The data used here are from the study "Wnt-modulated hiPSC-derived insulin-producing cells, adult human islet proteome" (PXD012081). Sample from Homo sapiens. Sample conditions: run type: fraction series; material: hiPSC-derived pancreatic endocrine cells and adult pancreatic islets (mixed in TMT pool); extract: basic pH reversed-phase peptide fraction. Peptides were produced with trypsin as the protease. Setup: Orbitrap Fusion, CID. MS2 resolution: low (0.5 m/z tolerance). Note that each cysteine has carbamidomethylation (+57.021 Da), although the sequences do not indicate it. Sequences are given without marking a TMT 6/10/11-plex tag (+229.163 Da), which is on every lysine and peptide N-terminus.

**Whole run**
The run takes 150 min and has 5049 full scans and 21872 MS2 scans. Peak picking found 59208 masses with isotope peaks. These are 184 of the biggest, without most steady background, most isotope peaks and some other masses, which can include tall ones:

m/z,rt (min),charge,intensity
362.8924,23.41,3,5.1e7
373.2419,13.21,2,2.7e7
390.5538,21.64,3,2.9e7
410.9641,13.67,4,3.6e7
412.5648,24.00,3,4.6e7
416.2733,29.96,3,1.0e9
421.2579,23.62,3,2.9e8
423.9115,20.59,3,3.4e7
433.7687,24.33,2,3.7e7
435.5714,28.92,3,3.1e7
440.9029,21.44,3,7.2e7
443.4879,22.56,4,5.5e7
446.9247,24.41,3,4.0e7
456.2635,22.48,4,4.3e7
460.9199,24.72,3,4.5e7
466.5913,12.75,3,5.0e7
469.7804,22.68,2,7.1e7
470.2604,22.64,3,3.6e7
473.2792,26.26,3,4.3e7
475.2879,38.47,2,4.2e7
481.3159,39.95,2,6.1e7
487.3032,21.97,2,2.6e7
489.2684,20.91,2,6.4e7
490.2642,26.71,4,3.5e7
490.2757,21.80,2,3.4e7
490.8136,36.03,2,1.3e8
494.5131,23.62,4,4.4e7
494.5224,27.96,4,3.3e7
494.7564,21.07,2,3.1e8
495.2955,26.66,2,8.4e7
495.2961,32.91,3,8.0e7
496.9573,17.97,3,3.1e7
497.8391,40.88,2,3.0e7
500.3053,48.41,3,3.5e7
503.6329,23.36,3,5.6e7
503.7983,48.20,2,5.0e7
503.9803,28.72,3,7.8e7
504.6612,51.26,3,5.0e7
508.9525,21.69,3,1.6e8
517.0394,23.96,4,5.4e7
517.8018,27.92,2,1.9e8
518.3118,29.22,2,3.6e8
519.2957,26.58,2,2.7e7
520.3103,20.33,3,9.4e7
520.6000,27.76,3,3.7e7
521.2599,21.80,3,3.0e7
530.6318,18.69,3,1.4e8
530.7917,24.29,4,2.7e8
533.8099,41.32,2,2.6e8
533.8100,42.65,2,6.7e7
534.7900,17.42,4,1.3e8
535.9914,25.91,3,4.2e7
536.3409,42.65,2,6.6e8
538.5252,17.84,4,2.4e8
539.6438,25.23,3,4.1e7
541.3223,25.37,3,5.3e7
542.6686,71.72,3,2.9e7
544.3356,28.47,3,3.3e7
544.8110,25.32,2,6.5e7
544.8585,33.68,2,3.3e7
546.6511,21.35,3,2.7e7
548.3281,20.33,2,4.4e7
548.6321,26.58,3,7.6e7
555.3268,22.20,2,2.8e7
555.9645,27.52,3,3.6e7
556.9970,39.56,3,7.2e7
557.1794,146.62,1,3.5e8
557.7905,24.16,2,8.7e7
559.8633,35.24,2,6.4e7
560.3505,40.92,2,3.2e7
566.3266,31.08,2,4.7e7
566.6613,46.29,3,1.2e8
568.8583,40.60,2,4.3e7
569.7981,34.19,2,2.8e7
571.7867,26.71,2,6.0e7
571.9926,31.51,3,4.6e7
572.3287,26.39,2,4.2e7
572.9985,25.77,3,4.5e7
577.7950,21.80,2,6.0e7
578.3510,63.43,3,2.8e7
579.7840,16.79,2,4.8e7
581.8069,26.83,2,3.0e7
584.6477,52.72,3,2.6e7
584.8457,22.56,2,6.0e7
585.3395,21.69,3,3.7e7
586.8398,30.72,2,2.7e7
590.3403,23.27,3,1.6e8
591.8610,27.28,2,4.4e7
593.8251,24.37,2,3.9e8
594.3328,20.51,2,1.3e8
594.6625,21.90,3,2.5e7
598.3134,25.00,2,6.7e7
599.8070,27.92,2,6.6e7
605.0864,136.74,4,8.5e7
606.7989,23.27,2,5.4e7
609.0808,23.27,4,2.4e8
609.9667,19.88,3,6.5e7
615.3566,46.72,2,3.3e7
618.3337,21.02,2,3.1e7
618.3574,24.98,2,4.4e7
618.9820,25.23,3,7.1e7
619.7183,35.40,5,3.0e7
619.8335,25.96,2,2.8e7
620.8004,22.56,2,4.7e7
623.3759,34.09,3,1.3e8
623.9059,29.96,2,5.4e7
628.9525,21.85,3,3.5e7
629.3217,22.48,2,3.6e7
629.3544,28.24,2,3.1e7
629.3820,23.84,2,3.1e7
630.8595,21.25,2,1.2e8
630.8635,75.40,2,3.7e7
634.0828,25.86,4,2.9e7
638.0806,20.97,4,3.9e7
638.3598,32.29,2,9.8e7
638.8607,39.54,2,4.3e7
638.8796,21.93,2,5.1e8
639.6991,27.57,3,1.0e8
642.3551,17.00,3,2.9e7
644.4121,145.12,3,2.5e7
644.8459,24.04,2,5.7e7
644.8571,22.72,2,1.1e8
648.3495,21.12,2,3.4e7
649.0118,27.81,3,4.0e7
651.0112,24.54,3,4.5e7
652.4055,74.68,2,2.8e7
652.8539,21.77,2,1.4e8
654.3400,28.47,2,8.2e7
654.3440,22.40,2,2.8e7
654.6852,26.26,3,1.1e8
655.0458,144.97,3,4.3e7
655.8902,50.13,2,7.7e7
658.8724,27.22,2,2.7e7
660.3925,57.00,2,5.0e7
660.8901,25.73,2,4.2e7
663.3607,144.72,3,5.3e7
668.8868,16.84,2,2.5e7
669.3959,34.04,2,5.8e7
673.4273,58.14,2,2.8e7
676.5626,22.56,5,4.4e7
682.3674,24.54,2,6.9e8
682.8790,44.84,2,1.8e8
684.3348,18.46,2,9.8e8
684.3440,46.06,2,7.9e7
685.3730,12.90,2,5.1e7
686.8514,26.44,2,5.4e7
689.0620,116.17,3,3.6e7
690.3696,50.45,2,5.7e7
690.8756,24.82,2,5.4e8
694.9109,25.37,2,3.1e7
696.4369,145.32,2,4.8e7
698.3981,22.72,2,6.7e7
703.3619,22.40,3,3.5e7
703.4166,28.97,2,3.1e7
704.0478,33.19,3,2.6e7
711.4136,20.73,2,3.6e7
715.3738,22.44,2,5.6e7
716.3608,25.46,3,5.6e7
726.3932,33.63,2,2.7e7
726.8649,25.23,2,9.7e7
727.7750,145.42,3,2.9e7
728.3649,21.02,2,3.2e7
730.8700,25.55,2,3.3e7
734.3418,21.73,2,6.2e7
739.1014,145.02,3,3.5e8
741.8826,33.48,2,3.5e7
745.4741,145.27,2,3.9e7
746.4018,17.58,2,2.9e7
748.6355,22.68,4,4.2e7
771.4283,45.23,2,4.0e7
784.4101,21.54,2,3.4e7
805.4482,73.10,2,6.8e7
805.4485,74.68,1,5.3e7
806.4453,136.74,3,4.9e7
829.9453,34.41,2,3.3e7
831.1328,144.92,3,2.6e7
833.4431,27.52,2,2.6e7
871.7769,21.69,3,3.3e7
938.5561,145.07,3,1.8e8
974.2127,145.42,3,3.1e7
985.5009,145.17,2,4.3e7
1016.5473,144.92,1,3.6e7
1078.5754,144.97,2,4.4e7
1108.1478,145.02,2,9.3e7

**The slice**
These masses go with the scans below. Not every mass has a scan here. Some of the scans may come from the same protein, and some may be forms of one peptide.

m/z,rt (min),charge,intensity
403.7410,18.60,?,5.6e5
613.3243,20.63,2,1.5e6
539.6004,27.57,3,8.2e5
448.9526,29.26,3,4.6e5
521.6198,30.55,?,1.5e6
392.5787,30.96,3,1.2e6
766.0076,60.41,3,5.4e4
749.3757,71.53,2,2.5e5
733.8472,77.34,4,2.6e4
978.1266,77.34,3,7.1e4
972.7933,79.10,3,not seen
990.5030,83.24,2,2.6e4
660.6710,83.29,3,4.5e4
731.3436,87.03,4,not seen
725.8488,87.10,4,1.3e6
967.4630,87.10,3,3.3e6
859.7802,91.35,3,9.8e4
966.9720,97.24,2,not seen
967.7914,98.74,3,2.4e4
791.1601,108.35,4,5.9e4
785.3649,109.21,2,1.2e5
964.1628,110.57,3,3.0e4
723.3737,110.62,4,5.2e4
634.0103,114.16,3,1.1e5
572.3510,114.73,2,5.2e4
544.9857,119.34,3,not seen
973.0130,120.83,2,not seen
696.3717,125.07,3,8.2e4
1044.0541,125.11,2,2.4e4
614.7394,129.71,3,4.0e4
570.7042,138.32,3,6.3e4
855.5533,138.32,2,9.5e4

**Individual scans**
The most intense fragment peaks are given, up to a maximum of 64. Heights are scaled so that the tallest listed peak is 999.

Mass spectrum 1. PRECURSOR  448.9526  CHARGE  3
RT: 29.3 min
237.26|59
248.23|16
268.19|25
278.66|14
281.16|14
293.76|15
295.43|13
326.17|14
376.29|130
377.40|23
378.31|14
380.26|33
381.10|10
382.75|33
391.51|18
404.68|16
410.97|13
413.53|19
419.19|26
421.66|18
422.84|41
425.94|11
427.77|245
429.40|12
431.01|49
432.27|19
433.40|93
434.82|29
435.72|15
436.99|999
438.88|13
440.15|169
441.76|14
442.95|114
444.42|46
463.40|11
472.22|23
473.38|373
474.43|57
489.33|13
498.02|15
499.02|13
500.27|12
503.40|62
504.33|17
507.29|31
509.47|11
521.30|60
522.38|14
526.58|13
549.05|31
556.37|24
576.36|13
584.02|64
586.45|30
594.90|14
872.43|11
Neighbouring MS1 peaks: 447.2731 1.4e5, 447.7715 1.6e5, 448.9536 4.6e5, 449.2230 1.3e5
Peak annotations:
376.29: y1
473.38: y2
237.26: y2²⁺
586.45: y3
380.26: b4²⁺
436.99: b5²⁺
442.95: parent-H2O³⁺
377.40: y1 iso1
ID: MLRELPK
Match confidence: 95%
Alternative assignments: none

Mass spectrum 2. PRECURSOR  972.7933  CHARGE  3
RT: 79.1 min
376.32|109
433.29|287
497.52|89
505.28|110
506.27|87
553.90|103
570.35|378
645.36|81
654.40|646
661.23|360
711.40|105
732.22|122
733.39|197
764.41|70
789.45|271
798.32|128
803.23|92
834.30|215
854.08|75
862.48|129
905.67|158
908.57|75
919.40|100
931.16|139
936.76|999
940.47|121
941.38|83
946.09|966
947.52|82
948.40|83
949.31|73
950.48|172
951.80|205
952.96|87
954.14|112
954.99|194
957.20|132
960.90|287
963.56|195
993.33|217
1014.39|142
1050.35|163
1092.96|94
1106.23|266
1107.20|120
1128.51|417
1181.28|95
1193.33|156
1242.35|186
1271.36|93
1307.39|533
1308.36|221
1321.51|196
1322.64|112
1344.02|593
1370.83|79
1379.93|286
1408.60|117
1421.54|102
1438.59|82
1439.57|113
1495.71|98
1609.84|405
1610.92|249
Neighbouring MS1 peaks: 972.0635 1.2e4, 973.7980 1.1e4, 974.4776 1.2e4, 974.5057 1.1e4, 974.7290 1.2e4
Peak annotations:
376.32: y1
433.29: y2
570.35: y3
733.39: y4
963.56: y6
1050.35: y7
1307.39: y9
654.40: y9²⁺
1421.54: y10
711.40: y10²⁺
798.32: y12²⁺
862.48: y14²⁺
1128.51: y20²⁺
732.22: b4
993.33: b7
1321.51: b11
1408.60: b12
1495.71: b13
1609.84: b14
1271.36: b22²⁺
919.40: b6-NH3
908.57: a6
789.45: b5 or y12-H2O²⁺
834.30: y5 or y13²⁺
1092.96: y19²⁺ or b19²⁺
1308.36: y9 iso1
1322.64: b11 iso1
1610.92: b14 iso1
ID: NW[Oxidation]DAGFGLSGASSNPCSETYHGK
Match confidence: 70%
Alternative assignments: none

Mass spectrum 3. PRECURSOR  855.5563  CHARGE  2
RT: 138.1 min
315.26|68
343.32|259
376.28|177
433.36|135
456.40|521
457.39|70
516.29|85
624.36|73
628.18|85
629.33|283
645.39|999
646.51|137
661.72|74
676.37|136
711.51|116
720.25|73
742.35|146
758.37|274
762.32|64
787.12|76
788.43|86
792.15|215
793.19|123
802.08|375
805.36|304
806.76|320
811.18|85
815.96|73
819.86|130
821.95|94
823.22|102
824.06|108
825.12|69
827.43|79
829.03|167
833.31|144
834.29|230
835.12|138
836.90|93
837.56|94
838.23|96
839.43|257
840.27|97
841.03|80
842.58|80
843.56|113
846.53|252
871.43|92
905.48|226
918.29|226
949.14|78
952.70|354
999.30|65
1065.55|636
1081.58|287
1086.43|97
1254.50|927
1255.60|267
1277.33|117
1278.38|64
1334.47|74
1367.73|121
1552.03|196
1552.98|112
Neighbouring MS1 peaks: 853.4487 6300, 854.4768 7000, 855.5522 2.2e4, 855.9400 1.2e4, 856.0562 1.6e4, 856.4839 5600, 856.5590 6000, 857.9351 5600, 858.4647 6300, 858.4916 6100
Peak annotations:
376.28: y1
645.39: y4
758.37: y5
871.43: y6
1086.43: y8
1254.50: y10
1367.73: y11
343.32: b1
456.40: b2
624.36: b4
711.51: b5
839.43: b6
952.70: b7
1065.55: b8
315.26: a1
628.18: y10²⁺ or y4-NH3
846.53: parent-H2O²⁺
457.39: b2 iso1
646.51: y4 iso1
840.27: b6 iso1
1255.60: y10 iso1
ID: LLPASQIIPTAK
Match confidence: 90%
Alternative assignments: none

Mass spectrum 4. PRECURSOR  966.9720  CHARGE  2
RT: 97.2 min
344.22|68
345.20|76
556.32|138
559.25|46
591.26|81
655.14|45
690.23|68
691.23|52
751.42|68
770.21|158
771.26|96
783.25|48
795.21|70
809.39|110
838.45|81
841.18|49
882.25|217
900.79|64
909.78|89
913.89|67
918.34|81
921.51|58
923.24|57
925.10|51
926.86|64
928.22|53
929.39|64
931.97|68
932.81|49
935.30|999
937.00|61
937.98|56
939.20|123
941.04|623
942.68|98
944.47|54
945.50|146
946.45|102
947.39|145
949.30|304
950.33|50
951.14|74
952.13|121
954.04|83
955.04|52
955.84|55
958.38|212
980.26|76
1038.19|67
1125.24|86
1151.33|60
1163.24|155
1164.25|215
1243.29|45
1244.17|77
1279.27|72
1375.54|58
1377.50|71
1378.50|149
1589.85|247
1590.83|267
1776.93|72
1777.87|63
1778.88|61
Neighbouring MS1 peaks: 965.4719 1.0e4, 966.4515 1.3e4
Peak annotations:
559.25: y5
690.23: y6
1163.24: y10
1377.50: y12
1589.85: y14
795.21: y14²⁺
344.22: b1
556.32: b3
655.14: b4
770.21: b5
841.18: b6
1243.29: b9
771.26: b5 iso1
1590.83: y14 iso1
ID: NPDVDAICEMPSLSR
Match confidence: 99%
Alternative assignments: none

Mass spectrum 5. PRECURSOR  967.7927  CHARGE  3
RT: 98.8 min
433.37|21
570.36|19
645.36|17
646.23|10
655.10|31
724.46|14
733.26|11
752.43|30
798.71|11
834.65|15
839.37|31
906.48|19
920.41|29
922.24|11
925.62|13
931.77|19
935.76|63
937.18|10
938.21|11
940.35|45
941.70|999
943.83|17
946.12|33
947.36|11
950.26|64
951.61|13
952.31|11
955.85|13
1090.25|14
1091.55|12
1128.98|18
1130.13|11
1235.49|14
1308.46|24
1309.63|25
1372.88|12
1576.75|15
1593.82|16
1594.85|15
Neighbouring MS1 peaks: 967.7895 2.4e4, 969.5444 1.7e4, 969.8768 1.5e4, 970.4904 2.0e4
Peak annotations: nothing assigned
ID: no peptide assigned

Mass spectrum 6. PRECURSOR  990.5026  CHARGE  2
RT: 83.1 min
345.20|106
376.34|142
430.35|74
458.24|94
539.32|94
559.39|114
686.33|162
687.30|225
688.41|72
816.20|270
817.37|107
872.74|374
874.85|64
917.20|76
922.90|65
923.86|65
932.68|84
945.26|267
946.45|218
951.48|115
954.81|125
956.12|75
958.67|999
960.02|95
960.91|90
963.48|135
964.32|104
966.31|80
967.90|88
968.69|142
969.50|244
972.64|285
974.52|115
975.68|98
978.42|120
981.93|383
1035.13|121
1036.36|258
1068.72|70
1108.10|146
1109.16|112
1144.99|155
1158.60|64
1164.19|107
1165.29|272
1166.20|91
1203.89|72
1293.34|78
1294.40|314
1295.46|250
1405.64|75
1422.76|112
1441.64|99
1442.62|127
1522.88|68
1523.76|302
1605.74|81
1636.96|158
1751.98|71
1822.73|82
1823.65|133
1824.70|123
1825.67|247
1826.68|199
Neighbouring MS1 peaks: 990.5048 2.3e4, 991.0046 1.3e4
Peak annotations:
376.34: y1
539.32: y2
686.33: y3
872.74: y5
1035.13: y6
1164.19: y7
1293.34: y8
345.20: b1
458.24: b2
559.39: b3
687.30: b4
816.20: b5
945.26: b6
1165.29: b8
1294.40: b9
1441.64: b10
430.35: a2
917.20: a6
688.41: b4 iso1
817.37: b5 iso1
1166.20: b8 iso1
1295.46: b9 iso1
ID: DITQEEYGEFYK
Match confidence: 99%
Alternative assignments: none

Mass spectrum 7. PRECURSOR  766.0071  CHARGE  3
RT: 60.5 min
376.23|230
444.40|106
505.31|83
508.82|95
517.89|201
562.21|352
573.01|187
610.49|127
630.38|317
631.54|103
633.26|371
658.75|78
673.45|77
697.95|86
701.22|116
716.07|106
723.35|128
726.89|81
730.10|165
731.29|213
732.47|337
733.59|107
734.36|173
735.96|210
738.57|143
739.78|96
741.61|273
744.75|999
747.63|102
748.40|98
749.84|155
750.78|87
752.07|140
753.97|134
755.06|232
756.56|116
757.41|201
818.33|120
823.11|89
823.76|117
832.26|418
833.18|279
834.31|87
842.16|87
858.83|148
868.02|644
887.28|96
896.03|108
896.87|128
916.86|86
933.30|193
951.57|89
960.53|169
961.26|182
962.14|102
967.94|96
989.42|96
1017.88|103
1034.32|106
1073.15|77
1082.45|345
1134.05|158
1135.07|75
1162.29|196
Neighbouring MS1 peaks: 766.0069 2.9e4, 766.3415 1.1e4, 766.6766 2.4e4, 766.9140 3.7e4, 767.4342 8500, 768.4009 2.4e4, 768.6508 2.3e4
Peak annotations:
562.21: y6
633.26: y7
630.38: b3
731.29: b4
818.33: b5
933.30: b6
1034.32: b7
1162.29: b8
732.47: b11²⁺
832.26: b13²⁺
868.02: b14²⁺
989.42: b17²⁺
1017.88: b18²⁺
1082.45: b19²⁺
673.45: y14-H2O²⁺
658.75: b10-H2O²⁺
1073.15: b19-H2O²⁺
631.54: b3 iso1
ID: TLWTSDTQGDEAEAGEGGEN
Match confidence: 99%
Alternative assignments: none

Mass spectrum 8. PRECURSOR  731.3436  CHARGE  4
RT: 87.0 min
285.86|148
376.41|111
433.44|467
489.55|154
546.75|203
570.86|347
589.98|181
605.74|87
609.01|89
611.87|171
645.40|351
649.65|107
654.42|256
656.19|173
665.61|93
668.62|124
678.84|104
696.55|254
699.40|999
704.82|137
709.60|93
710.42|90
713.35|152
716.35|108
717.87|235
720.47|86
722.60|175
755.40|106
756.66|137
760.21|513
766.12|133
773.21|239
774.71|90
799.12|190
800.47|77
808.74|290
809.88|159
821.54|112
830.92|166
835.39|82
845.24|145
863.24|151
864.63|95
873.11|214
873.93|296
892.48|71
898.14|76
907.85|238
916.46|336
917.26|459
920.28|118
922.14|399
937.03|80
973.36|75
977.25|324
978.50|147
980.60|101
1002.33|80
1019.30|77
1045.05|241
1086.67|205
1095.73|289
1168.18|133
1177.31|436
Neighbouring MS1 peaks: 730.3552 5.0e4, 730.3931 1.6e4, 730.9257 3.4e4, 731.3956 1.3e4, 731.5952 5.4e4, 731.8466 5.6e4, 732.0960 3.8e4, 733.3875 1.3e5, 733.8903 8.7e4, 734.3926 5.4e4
Peak annotations:
433.44: y2
766.12: y11²⁺
873.11: y14²⁺
917.26: y15²⁺
973.36: y16²⁺
1002.33: y17²⁺
760.21: y20³⁺
645.40: b3
773.21: b5
920.28: b6
977.25: b7
1045.05: b18²⁺
800.47: y12-H2O²⁺
892.48: a6
1177.31: b9 or b20²⁺
ID: NWDAGFGLSGASSNPCSETYHGK and a sodium ion in place of a proton (+21.982 Da), position not fixed by the fragments
Match confidence: 90%
Alternative assignments: none

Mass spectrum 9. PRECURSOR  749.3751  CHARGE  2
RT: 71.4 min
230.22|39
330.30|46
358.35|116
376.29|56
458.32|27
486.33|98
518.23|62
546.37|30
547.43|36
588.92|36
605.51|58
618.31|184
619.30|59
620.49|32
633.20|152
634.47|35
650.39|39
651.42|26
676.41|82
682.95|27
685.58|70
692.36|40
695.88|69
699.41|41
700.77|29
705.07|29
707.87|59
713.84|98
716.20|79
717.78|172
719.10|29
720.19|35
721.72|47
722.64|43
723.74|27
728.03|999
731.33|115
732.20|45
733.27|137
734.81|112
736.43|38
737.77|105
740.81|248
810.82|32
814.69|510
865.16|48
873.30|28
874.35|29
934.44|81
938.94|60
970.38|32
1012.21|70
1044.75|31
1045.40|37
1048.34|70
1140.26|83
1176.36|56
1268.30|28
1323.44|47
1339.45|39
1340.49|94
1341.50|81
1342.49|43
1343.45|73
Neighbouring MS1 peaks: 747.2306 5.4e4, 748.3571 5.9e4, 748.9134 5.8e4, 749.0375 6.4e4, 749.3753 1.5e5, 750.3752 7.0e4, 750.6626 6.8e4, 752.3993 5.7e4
Peak annotations:
865.16: y6
1012.21: y7
1140.26: y8
358.35: b1
486.33: b2
633.20: b3
934.44: b5
1048.34: b6
1176.36: b7
1323.44: b8
733.27: y5-NH3
731.33: b4-NH3
ID: QQFDWNQFR
Match confidence: 99%
Alternative assignments: none

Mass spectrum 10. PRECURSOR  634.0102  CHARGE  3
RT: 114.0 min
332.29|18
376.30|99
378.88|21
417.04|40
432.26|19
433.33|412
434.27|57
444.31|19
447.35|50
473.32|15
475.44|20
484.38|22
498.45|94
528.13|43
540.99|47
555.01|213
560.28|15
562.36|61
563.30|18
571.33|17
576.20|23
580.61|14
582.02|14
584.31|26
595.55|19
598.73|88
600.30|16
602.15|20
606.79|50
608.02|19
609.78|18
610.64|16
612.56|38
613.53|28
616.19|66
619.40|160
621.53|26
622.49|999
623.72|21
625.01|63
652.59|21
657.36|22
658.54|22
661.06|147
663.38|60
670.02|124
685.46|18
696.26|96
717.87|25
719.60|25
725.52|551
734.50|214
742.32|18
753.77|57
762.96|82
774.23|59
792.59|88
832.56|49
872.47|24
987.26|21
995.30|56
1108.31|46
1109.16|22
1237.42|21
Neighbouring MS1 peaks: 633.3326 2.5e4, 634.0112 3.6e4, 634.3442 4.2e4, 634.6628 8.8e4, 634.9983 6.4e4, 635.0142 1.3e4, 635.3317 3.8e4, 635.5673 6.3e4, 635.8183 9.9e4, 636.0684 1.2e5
Peak annotations:
376.30: y1
433.33: y2
562.36: y3
663.38: y4
792.59: y5
685.46: b4
832.56: b5
498.45: b6²⁺
555.01: b7²⁺
619.40: b8²⁺
670.02: b9²⁺
734.50: b10²⁺
762.96: b11²⁺
661.06: b9-H2O²⁺
725.52: b10-H2O²⁺
434.27: y2 iso1
563.30: y3 iso1
ID: DLLNM[Oxidation]YIETEGK
Match confidence: 99%
Alternative assignments: none

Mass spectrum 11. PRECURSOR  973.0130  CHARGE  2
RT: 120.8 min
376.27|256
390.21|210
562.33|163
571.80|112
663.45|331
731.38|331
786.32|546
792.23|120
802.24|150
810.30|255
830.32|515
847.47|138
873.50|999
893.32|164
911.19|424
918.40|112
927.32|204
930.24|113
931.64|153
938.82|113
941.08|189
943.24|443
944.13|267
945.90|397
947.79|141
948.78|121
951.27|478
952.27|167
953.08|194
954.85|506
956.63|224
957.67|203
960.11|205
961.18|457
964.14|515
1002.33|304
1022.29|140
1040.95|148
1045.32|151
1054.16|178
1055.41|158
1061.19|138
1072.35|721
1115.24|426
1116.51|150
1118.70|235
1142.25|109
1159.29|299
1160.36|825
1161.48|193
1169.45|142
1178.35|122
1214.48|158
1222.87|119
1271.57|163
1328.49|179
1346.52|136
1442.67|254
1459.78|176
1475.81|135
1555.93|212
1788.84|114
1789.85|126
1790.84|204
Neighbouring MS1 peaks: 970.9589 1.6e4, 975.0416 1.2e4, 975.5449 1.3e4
Peak annotations:
786.32: y7
873.50: y8
1002.33: y9
1115.24: y10
1214.48: y11
1328.49: y12
1442.67: y13
1555.93: y14
390.21: b1
731.38: b4
830.32: b5
943.24: b6
1072.35: b7
802.24: a5
964.14: parent-H2O²⁺
944.13: b6 iso1
ID: CLNNVIESPGLNVMR
Match confidence: 99%
Alternative assignments: none

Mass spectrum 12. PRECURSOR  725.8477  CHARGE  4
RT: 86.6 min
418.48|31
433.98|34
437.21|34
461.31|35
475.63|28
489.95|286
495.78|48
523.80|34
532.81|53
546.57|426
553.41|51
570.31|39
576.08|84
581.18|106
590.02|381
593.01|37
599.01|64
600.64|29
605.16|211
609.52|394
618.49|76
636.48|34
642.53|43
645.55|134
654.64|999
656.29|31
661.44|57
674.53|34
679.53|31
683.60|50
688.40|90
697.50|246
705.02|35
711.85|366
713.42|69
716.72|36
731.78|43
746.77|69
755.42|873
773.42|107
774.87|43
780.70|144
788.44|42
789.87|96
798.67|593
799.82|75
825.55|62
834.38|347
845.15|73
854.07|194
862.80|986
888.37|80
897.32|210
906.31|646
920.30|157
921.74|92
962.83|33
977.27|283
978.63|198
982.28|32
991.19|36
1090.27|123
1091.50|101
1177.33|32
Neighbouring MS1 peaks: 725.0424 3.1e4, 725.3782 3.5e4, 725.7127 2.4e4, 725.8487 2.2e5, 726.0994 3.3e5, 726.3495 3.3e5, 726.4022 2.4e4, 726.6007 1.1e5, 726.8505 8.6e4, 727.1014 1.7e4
Relative to scan 8, this peptide measures about 21.98 Da lighter. Shared peaks include scan 8's b5, b6 and b7. Moved by the same mass, divided by the ion's charge: that scan's y15²⁺ to 906.31.
Peak annotations:
570.31: y3
834.38: y5
798.67: y12²⁺
862.80: y14²⁺
906.31: y15²⁺
773.42: b5
920.30: b6
977.27: b7
1090.27: b8
897.32: y15-NH3²⁺ or y15-H2O²⁺
ID: NWDAGFGLSGASSNPCSETYHGK
Match confidence: 99%
Alternative assignments: none

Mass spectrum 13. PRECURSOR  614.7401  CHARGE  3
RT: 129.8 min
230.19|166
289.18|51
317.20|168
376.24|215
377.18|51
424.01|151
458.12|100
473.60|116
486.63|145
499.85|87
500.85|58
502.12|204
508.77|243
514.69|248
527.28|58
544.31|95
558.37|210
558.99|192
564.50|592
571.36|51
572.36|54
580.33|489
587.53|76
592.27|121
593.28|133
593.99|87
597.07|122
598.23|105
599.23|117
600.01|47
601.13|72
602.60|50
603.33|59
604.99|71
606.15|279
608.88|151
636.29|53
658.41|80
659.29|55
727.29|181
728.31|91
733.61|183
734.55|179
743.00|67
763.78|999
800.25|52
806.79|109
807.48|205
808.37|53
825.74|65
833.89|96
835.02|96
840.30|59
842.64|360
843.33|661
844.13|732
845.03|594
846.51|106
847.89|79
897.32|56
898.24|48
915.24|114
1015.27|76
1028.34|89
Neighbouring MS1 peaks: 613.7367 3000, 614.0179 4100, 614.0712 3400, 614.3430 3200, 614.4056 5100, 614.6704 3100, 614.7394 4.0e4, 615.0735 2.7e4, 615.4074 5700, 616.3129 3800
Peak annotations:
376.24: y1
733.61: y2
846.51: y3
424.01: y3²⁺
473.60: y4²⁺
502.12: y5²⁺
558.37: y6²⁺
658.41: y8²⁺
763.78: y10²⁺
317.20: b1
527.28: b3
727.29: b5
840.30: b6
897.32: b7
580.33: b4-H2O
289.18: a1
608.88: parent-H2O³⁺
377.18: y1 iso1
728.31: b5 iso1
ID: SPLAELGVLKK
Match confidence: 99%
Alternative assignments: none

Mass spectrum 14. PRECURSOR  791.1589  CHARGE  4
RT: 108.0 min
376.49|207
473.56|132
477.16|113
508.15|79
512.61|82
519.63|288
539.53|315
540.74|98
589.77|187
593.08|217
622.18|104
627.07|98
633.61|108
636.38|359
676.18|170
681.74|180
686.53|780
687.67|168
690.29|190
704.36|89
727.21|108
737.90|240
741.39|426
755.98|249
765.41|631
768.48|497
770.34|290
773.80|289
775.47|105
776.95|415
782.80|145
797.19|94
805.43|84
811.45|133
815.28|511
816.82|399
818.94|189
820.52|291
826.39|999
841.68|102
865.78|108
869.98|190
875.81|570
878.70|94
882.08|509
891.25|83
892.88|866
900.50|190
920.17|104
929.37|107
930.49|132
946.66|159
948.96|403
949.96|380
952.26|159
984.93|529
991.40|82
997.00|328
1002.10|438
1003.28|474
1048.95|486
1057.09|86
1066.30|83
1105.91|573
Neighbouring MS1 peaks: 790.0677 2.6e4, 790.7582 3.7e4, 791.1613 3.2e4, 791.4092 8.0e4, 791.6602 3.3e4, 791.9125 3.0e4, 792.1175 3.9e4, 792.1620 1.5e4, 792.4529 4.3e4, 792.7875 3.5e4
Peak annotations:
376.49: y1
539.53: y2
686.53: y3
815.28: y4
633.61: y8²⁺
841.68: y12²⁺
946.66: y14²⁺
882.08: y18³⁺
512.61: b5²⁺
892.88: b12²⁺
948.96: b13²⁺
984.93: b14²⁺
1048.95: b15²⁺
1105.91: b16²⁺
826.39: b18³⁺
687.67: y3 iso1
ID: SSDKFCSPISSELAQNHEFYK
Match confidence: 99%
Alternative assignments: none

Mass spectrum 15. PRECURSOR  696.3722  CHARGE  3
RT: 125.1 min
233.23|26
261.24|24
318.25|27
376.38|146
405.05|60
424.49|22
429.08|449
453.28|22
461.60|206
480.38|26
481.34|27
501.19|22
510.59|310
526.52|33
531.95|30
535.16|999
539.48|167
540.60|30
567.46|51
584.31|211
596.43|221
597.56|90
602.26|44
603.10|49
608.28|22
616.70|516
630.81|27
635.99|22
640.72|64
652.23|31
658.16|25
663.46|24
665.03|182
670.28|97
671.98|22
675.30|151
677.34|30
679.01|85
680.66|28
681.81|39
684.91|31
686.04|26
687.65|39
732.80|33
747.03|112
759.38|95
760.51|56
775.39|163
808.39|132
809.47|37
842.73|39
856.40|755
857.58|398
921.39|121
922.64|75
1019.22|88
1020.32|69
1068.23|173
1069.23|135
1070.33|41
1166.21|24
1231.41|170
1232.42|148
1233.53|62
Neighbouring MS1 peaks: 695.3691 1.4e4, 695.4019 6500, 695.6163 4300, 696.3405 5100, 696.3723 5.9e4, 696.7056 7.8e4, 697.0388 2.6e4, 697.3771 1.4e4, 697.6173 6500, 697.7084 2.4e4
Peak annotations:
376.38: y1
539.48: y2
596.43: y3
759.38: y4
856.40: y5
429.08: y5²⁺
510.59: y6²⁺
480.38: b2
808.39: b5
921.39: b6
461.60: b6²⁺
535.16: b7²⁺
1231.41: b8
616.70: b8²⁺
665.03: b9²⁺
677.34: b4-H2O
540.60: y2 iso1
597.56: y3 iso1
760.51: y4 iso1
809.47: b5 iso1
857.58: y5 iso1
1232.42: b8 iso1
ID: SYSQLLM[Oxidation]YPYGYK
Match confidence: 99%
Alternative assignments: none

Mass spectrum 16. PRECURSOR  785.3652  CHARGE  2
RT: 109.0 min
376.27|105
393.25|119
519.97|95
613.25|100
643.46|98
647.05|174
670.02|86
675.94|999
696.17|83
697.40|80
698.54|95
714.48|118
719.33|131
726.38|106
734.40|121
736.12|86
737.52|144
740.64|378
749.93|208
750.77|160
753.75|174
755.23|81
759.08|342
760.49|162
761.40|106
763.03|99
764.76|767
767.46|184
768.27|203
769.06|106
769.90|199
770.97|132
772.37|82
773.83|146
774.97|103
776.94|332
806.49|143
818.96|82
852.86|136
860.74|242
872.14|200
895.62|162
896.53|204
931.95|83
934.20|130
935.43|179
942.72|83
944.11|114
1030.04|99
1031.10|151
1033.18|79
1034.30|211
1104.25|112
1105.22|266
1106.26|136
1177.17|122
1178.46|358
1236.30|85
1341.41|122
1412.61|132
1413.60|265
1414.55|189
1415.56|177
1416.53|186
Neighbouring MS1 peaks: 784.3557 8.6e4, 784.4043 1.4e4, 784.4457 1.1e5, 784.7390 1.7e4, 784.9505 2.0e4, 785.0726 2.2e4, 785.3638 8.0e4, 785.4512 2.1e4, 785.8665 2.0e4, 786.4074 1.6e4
Peak annotations:
393.25: b1
1033.18: b6
ID: YFSCFVAMCR
Match confidence: 90%
Alternative assignments: none

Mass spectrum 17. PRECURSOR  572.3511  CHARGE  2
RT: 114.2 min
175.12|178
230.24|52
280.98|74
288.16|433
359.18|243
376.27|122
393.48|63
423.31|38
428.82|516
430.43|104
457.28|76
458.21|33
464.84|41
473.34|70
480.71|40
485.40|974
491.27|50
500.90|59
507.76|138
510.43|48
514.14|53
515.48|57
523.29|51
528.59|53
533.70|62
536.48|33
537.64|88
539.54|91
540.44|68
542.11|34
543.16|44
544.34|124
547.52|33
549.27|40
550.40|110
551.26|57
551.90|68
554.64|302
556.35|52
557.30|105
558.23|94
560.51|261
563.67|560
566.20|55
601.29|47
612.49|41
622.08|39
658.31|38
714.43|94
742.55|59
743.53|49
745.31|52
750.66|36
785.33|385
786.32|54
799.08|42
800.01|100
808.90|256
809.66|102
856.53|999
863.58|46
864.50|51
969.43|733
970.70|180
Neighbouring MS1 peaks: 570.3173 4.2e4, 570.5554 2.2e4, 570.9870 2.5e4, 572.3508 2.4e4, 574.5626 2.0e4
Peak annotations:
175.12: y1
288.16: y2
473.34: y4
856.53: b5
428.82: b5²⁺
969.43: b6
485.40: b6²⁺
359.18: b1 or y3
785.33: y6 or b4
563.67: parent-H2O²⁺
ID: ERRNAIR
Match confidence: 30%
Alternative assignments: ERRNALR 30%

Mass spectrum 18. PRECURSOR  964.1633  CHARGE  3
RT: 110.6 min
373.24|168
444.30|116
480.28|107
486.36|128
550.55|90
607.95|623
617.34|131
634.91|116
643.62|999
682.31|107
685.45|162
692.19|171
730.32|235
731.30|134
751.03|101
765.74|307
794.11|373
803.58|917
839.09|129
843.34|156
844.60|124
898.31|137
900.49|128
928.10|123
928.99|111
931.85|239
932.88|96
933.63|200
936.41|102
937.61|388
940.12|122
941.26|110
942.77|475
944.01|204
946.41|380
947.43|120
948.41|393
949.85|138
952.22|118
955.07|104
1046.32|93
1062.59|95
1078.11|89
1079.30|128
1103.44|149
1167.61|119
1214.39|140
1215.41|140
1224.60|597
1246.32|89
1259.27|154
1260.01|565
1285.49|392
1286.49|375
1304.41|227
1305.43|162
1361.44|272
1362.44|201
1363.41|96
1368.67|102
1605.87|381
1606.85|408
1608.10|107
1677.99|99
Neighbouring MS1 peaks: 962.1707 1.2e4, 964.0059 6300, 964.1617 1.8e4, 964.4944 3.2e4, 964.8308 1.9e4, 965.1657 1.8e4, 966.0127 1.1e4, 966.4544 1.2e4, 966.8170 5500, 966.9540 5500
Peak annotations:
373.24: y3
444.30: y4
685.45: y6
1304.41: y11
1361.44: y12
1605.87: y14
803.58: y14²⁺
839.09: y15²⁺
480.28: b2
617.34: b3
730.32: b4
843.34: b5
486.36: b6²⁺
550.55: b7²⁺
1214.39: b8
607.95: b8²⁺
1285.49: b9
765.74: b11²⁺
794.11: b12²⁺
1046.32: b16²⁺
1103.44: b17²⁺
1167.61: b18²⁺
1224.60: b19²⁺
1260.01: b20²⁺
731.30: b4 iso1
1286.49: b9 iso1
1305.43: y11 iso1
1362.44: y12 iso1
1606.85: y14 iso1
ID: LHHILQQDAPFGPEDYDQLAPTR
Match confidence: 99%
Alternative assignments: none

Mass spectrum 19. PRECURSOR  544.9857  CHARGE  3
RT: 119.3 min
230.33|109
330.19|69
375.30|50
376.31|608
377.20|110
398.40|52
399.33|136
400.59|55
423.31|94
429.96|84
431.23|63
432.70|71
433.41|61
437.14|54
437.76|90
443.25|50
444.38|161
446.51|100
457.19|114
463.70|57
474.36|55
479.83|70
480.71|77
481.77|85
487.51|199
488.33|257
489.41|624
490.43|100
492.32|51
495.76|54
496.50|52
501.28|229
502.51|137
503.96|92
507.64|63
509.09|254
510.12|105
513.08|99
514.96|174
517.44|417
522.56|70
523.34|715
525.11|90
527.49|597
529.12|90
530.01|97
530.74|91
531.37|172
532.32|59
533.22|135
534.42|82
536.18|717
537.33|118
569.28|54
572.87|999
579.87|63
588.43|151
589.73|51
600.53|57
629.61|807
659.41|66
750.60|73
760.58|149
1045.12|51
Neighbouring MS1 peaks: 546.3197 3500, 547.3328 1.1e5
Peak annotations:
376.31: y1
489.41: y2
659.41: y4
531.37: y7²⁺
423.31: b5²⁺
523.34: b7²⁺
572.87: b8²⁺
629.61: b9²⁺
588.43: y3 or y8²⁺
377.20: y1 iso1
490.43: y2 iso1
ID: LDNICEAVLK
Match confidence: 90%
Alternative assignments: none

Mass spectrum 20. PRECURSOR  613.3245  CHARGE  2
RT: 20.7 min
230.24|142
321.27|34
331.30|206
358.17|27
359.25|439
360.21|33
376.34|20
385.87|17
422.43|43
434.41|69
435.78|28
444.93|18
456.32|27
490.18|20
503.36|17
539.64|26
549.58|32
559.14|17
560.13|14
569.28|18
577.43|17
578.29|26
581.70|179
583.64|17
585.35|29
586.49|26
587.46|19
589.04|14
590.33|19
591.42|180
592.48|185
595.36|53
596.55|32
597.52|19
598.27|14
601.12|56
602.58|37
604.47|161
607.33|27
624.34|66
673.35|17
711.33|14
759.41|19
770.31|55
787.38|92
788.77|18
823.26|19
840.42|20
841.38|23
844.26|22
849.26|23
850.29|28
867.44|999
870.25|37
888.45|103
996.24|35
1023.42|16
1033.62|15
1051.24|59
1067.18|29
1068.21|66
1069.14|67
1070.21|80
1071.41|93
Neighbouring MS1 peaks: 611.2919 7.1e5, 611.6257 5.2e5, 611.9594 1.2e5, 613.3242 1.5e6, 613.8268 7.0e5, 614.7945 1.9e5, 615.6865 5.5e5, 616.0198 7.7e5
Peak annotations:
770.31: y6
867.44: y7
434.41: y7²⁺
359.25: b1
456.32: b2
624.34: b4
787.38: b5
888.45: b6
585.35: y4-NH3
331.30: a1
604.47: parent-H2O²⁺
360.21: b1 iso1
ID: EPPAYTYR
Match confidence: 99%
Alternative assignments: none

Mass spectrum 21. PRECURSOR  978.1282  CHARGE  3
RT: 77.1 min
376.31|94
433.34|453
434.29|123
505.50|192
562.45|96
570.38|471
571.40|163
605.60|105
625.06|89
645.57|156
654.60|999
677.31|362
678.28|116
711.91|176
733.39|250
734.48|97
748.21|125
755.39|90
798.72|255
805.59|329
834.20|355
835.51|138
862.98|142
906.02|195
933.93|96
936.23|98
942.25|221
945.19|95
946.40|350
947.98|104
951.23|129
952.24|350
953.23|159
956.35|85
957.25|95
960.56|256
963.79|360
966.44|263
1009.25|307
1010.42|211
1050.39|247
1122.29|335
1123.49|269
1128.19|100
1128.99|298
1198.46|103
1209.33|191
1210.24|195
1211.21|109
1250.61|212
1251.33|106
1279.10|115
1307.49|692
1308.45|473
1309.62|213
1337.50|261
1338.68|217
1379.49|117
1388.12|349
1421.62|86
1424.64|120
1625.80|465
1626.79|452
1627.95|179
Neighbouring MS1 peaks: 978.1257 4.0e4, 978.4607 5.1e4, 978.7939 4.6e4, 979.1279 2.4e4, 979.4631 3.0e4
Relative to scan 12, this peptide measures about 32.00 Da heavier. Recurring here: scan 12's y3, y12²⁺ and y15²⁺. Shifted by that mass: that scan's b6 to 952.24, b7 to 1009.25, b8 to 1122.29.
Peak annotations:
376.31: y1
433.34: y2
570.38: y3
733.39: y4
1050.39: y7
1307.49: y9
654.60: y9²⁺
1421.62: y10
798.72: y12²⁺
906.02: y15²⁺
1128.99: y20²⁺
677.31: b3
748.21: b4
952.24: b6
1009.25: b7
1122.29: b8
1209.33: b9
1337.50: b11
1424.64: b12
1625.80: b14
942.25: b16²⁺
1250.61: b21²⁺
1279.10: b22²⁺
946.40: y6-NH3
834.20: y5 or y13²⁺
434.29: y2 iso1
571.40: y3 iso1
678.28: b3 iso1
734.48: y4 iso1
953.23: b6 iso1
1010.42: b7 iso1
1308.45: y9 iso1
1338.68: b11 iso1
1626.79: b14 iso1
ID: NW[Dioxidation]DAGFGLSGASSNPCSETYHGK
Match confidence: 85%
Alternative assignments: none

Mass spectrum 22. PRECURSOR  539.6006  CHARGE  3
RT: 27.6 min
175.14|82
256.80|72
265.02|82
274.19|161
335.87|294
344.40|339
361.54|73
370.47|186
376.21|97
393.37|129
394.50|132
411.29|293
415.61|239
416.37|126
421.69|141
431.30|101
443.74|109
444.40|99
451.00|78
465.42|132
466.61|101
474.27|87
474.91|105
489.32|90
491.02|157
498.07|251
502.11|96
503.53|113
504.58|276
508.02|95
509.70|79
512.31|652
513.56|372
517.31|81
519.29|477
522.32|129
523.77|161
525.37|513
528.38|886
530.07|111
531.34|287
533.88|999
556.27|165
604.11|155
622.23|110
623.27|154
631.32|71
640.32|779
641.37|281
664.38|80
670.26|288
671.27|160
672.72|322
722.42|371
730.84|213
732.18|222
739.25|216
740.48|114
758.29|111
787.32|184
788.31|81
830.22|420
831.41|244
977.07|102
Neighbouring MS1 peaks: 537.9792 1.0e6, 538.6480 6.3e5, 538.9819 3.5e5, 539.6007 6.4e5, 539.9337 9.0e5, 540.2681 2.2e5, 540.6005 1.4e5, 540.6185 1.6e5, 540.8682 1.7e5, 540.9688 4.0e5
Peak annotations:
175.14: y1
274.19: y2
411.29: y3
512.31: y4
256.80: y4²⁺
640.32: y5
787.32: y6
394.50: y6²⁺
474.27: y7²⁺
531.34: y8²⁺
556.27: b2
670.26: b3
830.22: b4
489.32: b5²⁺
672.72: b8²⁺
528.38: a2
533.88: parent-H2O³⁺
641.37: y5 iso1
671.27: b3 iso1
788.31: y6 iso1
831.41: b4 iso1
ID: YYNCFQTHVR
Match confidence: 99%
Alternative assignments: none

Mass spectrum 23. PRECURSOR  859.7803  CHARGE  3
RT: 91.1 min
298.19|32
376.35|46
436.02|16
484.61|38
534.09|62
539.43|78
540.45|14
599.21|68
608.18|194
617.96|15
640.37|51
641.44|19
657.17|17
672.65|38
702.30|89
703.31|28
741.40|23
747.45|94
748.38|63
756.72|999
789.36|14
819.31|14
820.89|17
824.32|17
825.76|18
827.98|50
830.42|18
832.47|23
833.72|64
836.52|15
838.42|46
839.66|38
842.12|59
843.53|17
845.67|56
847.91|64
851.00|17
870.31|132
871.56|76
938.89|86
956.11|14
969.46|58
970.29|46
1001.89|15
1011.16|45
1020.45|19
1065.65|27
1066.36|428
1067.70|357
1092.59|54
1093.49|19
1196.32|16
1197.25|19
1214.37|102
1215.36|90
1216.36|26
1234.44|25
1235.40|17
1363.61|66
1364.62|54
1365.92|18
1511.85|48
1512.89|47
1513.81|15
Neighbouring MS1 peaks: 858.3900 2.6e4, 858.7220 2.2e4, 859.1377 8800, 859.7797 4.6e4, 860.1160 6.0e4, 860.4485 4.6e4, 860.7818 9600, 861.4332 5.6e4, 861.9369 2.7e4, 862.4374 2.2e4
Peak annotations:
376.35: y1
539.43: y2
640.37: y3
741.40: y4
1214.37: y8
608.18: y8²⁺
1511.85: y11
756.72: y11²⁺
938.89: y15²⁺
702.30: b5
870.31: b7
1066.36: b9
1234.44: b11
1363.61: b12
969.46: b17²⁺
838.42: y5-NH3
747.45: y11-H2O²⁺
1092.59: b19-H2O²⁺
540.45: y2 iso1
641.44: y3 iso1
703.31: b5 iso1
1215.36: y8 iso1
1235.40: b11 iso1
1364.62: b12 iso1
1512.89: y11 iso1
ID: GGTQEPAPVPAEPFDNTTYK
Match confidence: 99%
Alternative assignments: none

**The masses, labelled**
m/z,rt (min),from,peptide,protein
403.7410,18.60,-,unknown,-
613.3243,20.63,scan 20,EPPAYTYR,P3H3
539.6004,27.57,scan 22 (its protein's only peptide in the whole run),YYNCFQTHVR,ZNF618 (rests on one peptide)
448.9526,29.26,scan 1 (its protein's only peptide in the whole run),MLRELPK,GIPC3 (rests on one peptide)
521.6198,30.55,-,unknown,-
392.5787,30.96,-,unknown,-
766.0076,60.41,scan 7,TLWTSDTQGDEAEAGEGGEN,YWHAZ
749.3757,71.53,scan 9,QQFDWNQFR,CHD7
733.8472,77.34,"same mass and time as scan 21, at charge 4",NW[Dioxidation]DAGFGLSGASSNPCSETYHGK,CPA1
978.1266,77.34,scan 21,NW[Dioxidation]DAGFGLSGASSNPCSETYHGK,CPA1
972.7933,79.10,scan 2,NW[Oxidation]DAGFGLSGASSNPCSETYHGK (uncertain),"CPA1, if the peptide is right"
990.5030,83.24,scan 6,DITQEEYGEFYK,HSP90AB1 (or a close relative)
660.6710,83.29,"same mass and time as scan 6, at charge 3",DITQEEYGEFYK,HSP90AB1 (or a close relative)
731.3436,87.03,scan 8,"NWDAGFGLSGASSNPCSETYHGK and a sodium ion in place of a proton (+21.982 Da), position not fixed by the fragments",CPA1
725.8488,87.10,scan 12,NWDAGFGLSGASSNPCSETYHGK,CPA1
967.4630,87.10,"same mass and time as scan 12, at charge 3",NWDAGFGLSGASSNPCSETYHGK,CPA1
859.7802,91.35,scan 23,GGTQEPAPVPAEPFDNTTYK,NDUFV3
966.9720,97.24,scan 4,NPDVDAICEMPSLSR,ERCC6L
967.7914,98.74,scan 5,unknown,-
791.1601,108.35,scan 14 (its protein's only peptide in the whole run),SSDKFCSPISSELAQNHEFYK,FOXP4 (rests on one peptide)
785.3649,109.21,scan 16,YFSCFVAMCR,CHD7
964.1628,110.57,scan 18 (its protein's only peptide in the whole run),LHHILQQDAPFGPEDYDQLAPTR,PPIP5K1 (rests on one peptide)
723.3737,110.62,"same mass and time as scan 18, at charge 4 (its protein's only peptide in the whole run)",LHHILQQDAPFGPEDYDQLAPTR,PPIP5K1 (rests on one peptide)
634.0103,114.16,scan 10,DLLNM[Oxidation]YIETEGK,HSPH1
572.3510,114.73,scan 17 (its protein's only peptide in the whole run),ERRNAIR (only a guess),"ADAMTS17 (or a close relative), if the peptide is right (rests on one peptide)"
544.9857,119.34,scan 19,LDNICEAVLK,CHD7
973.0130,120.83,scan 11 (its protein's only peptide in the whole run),CLNNVIESPGLNVMR,EPB41L5 (rests on one peptide)
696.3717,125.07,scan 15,SYSQLLM[Oxidation]YPYGYK,CPA1
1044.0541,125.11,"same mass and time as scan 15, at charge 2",SYSQLLM[Oxidation]YPYGYK,CPA1
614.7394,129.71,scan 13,SPLAELGVLKK,ERCC6L
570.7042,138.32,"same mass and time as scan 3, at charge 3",LLPASQIIPTAK,CPA1
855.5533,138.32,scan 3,LLPASQIIPTAK,CPA1

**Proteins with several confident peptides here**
- Scans 3, 8, 12, 15 and 21: 3 peptides of Carboxypeptidase A1 (CPA1, P15085). These scans cover residues 256-278, 307-319 and 390-401 of its 419 residues. Scan 2 may belong here too.
- Scans 4 and 13: 2 peptides of DNA excision repair protein ERCC-6-like (ERCC6L, Q2NKX8). These scans cover residues 349-363 and 399-409 of its 1250 residues.
- Scans 9, 16 and 19: 3 peptides of Chromodomain-helicase-DNA-binding protein 7 (CHD7, Q9P2D1). These scans cover residues 1990-1998, 2014-2023 and 2320-2329 of its 2997 residues.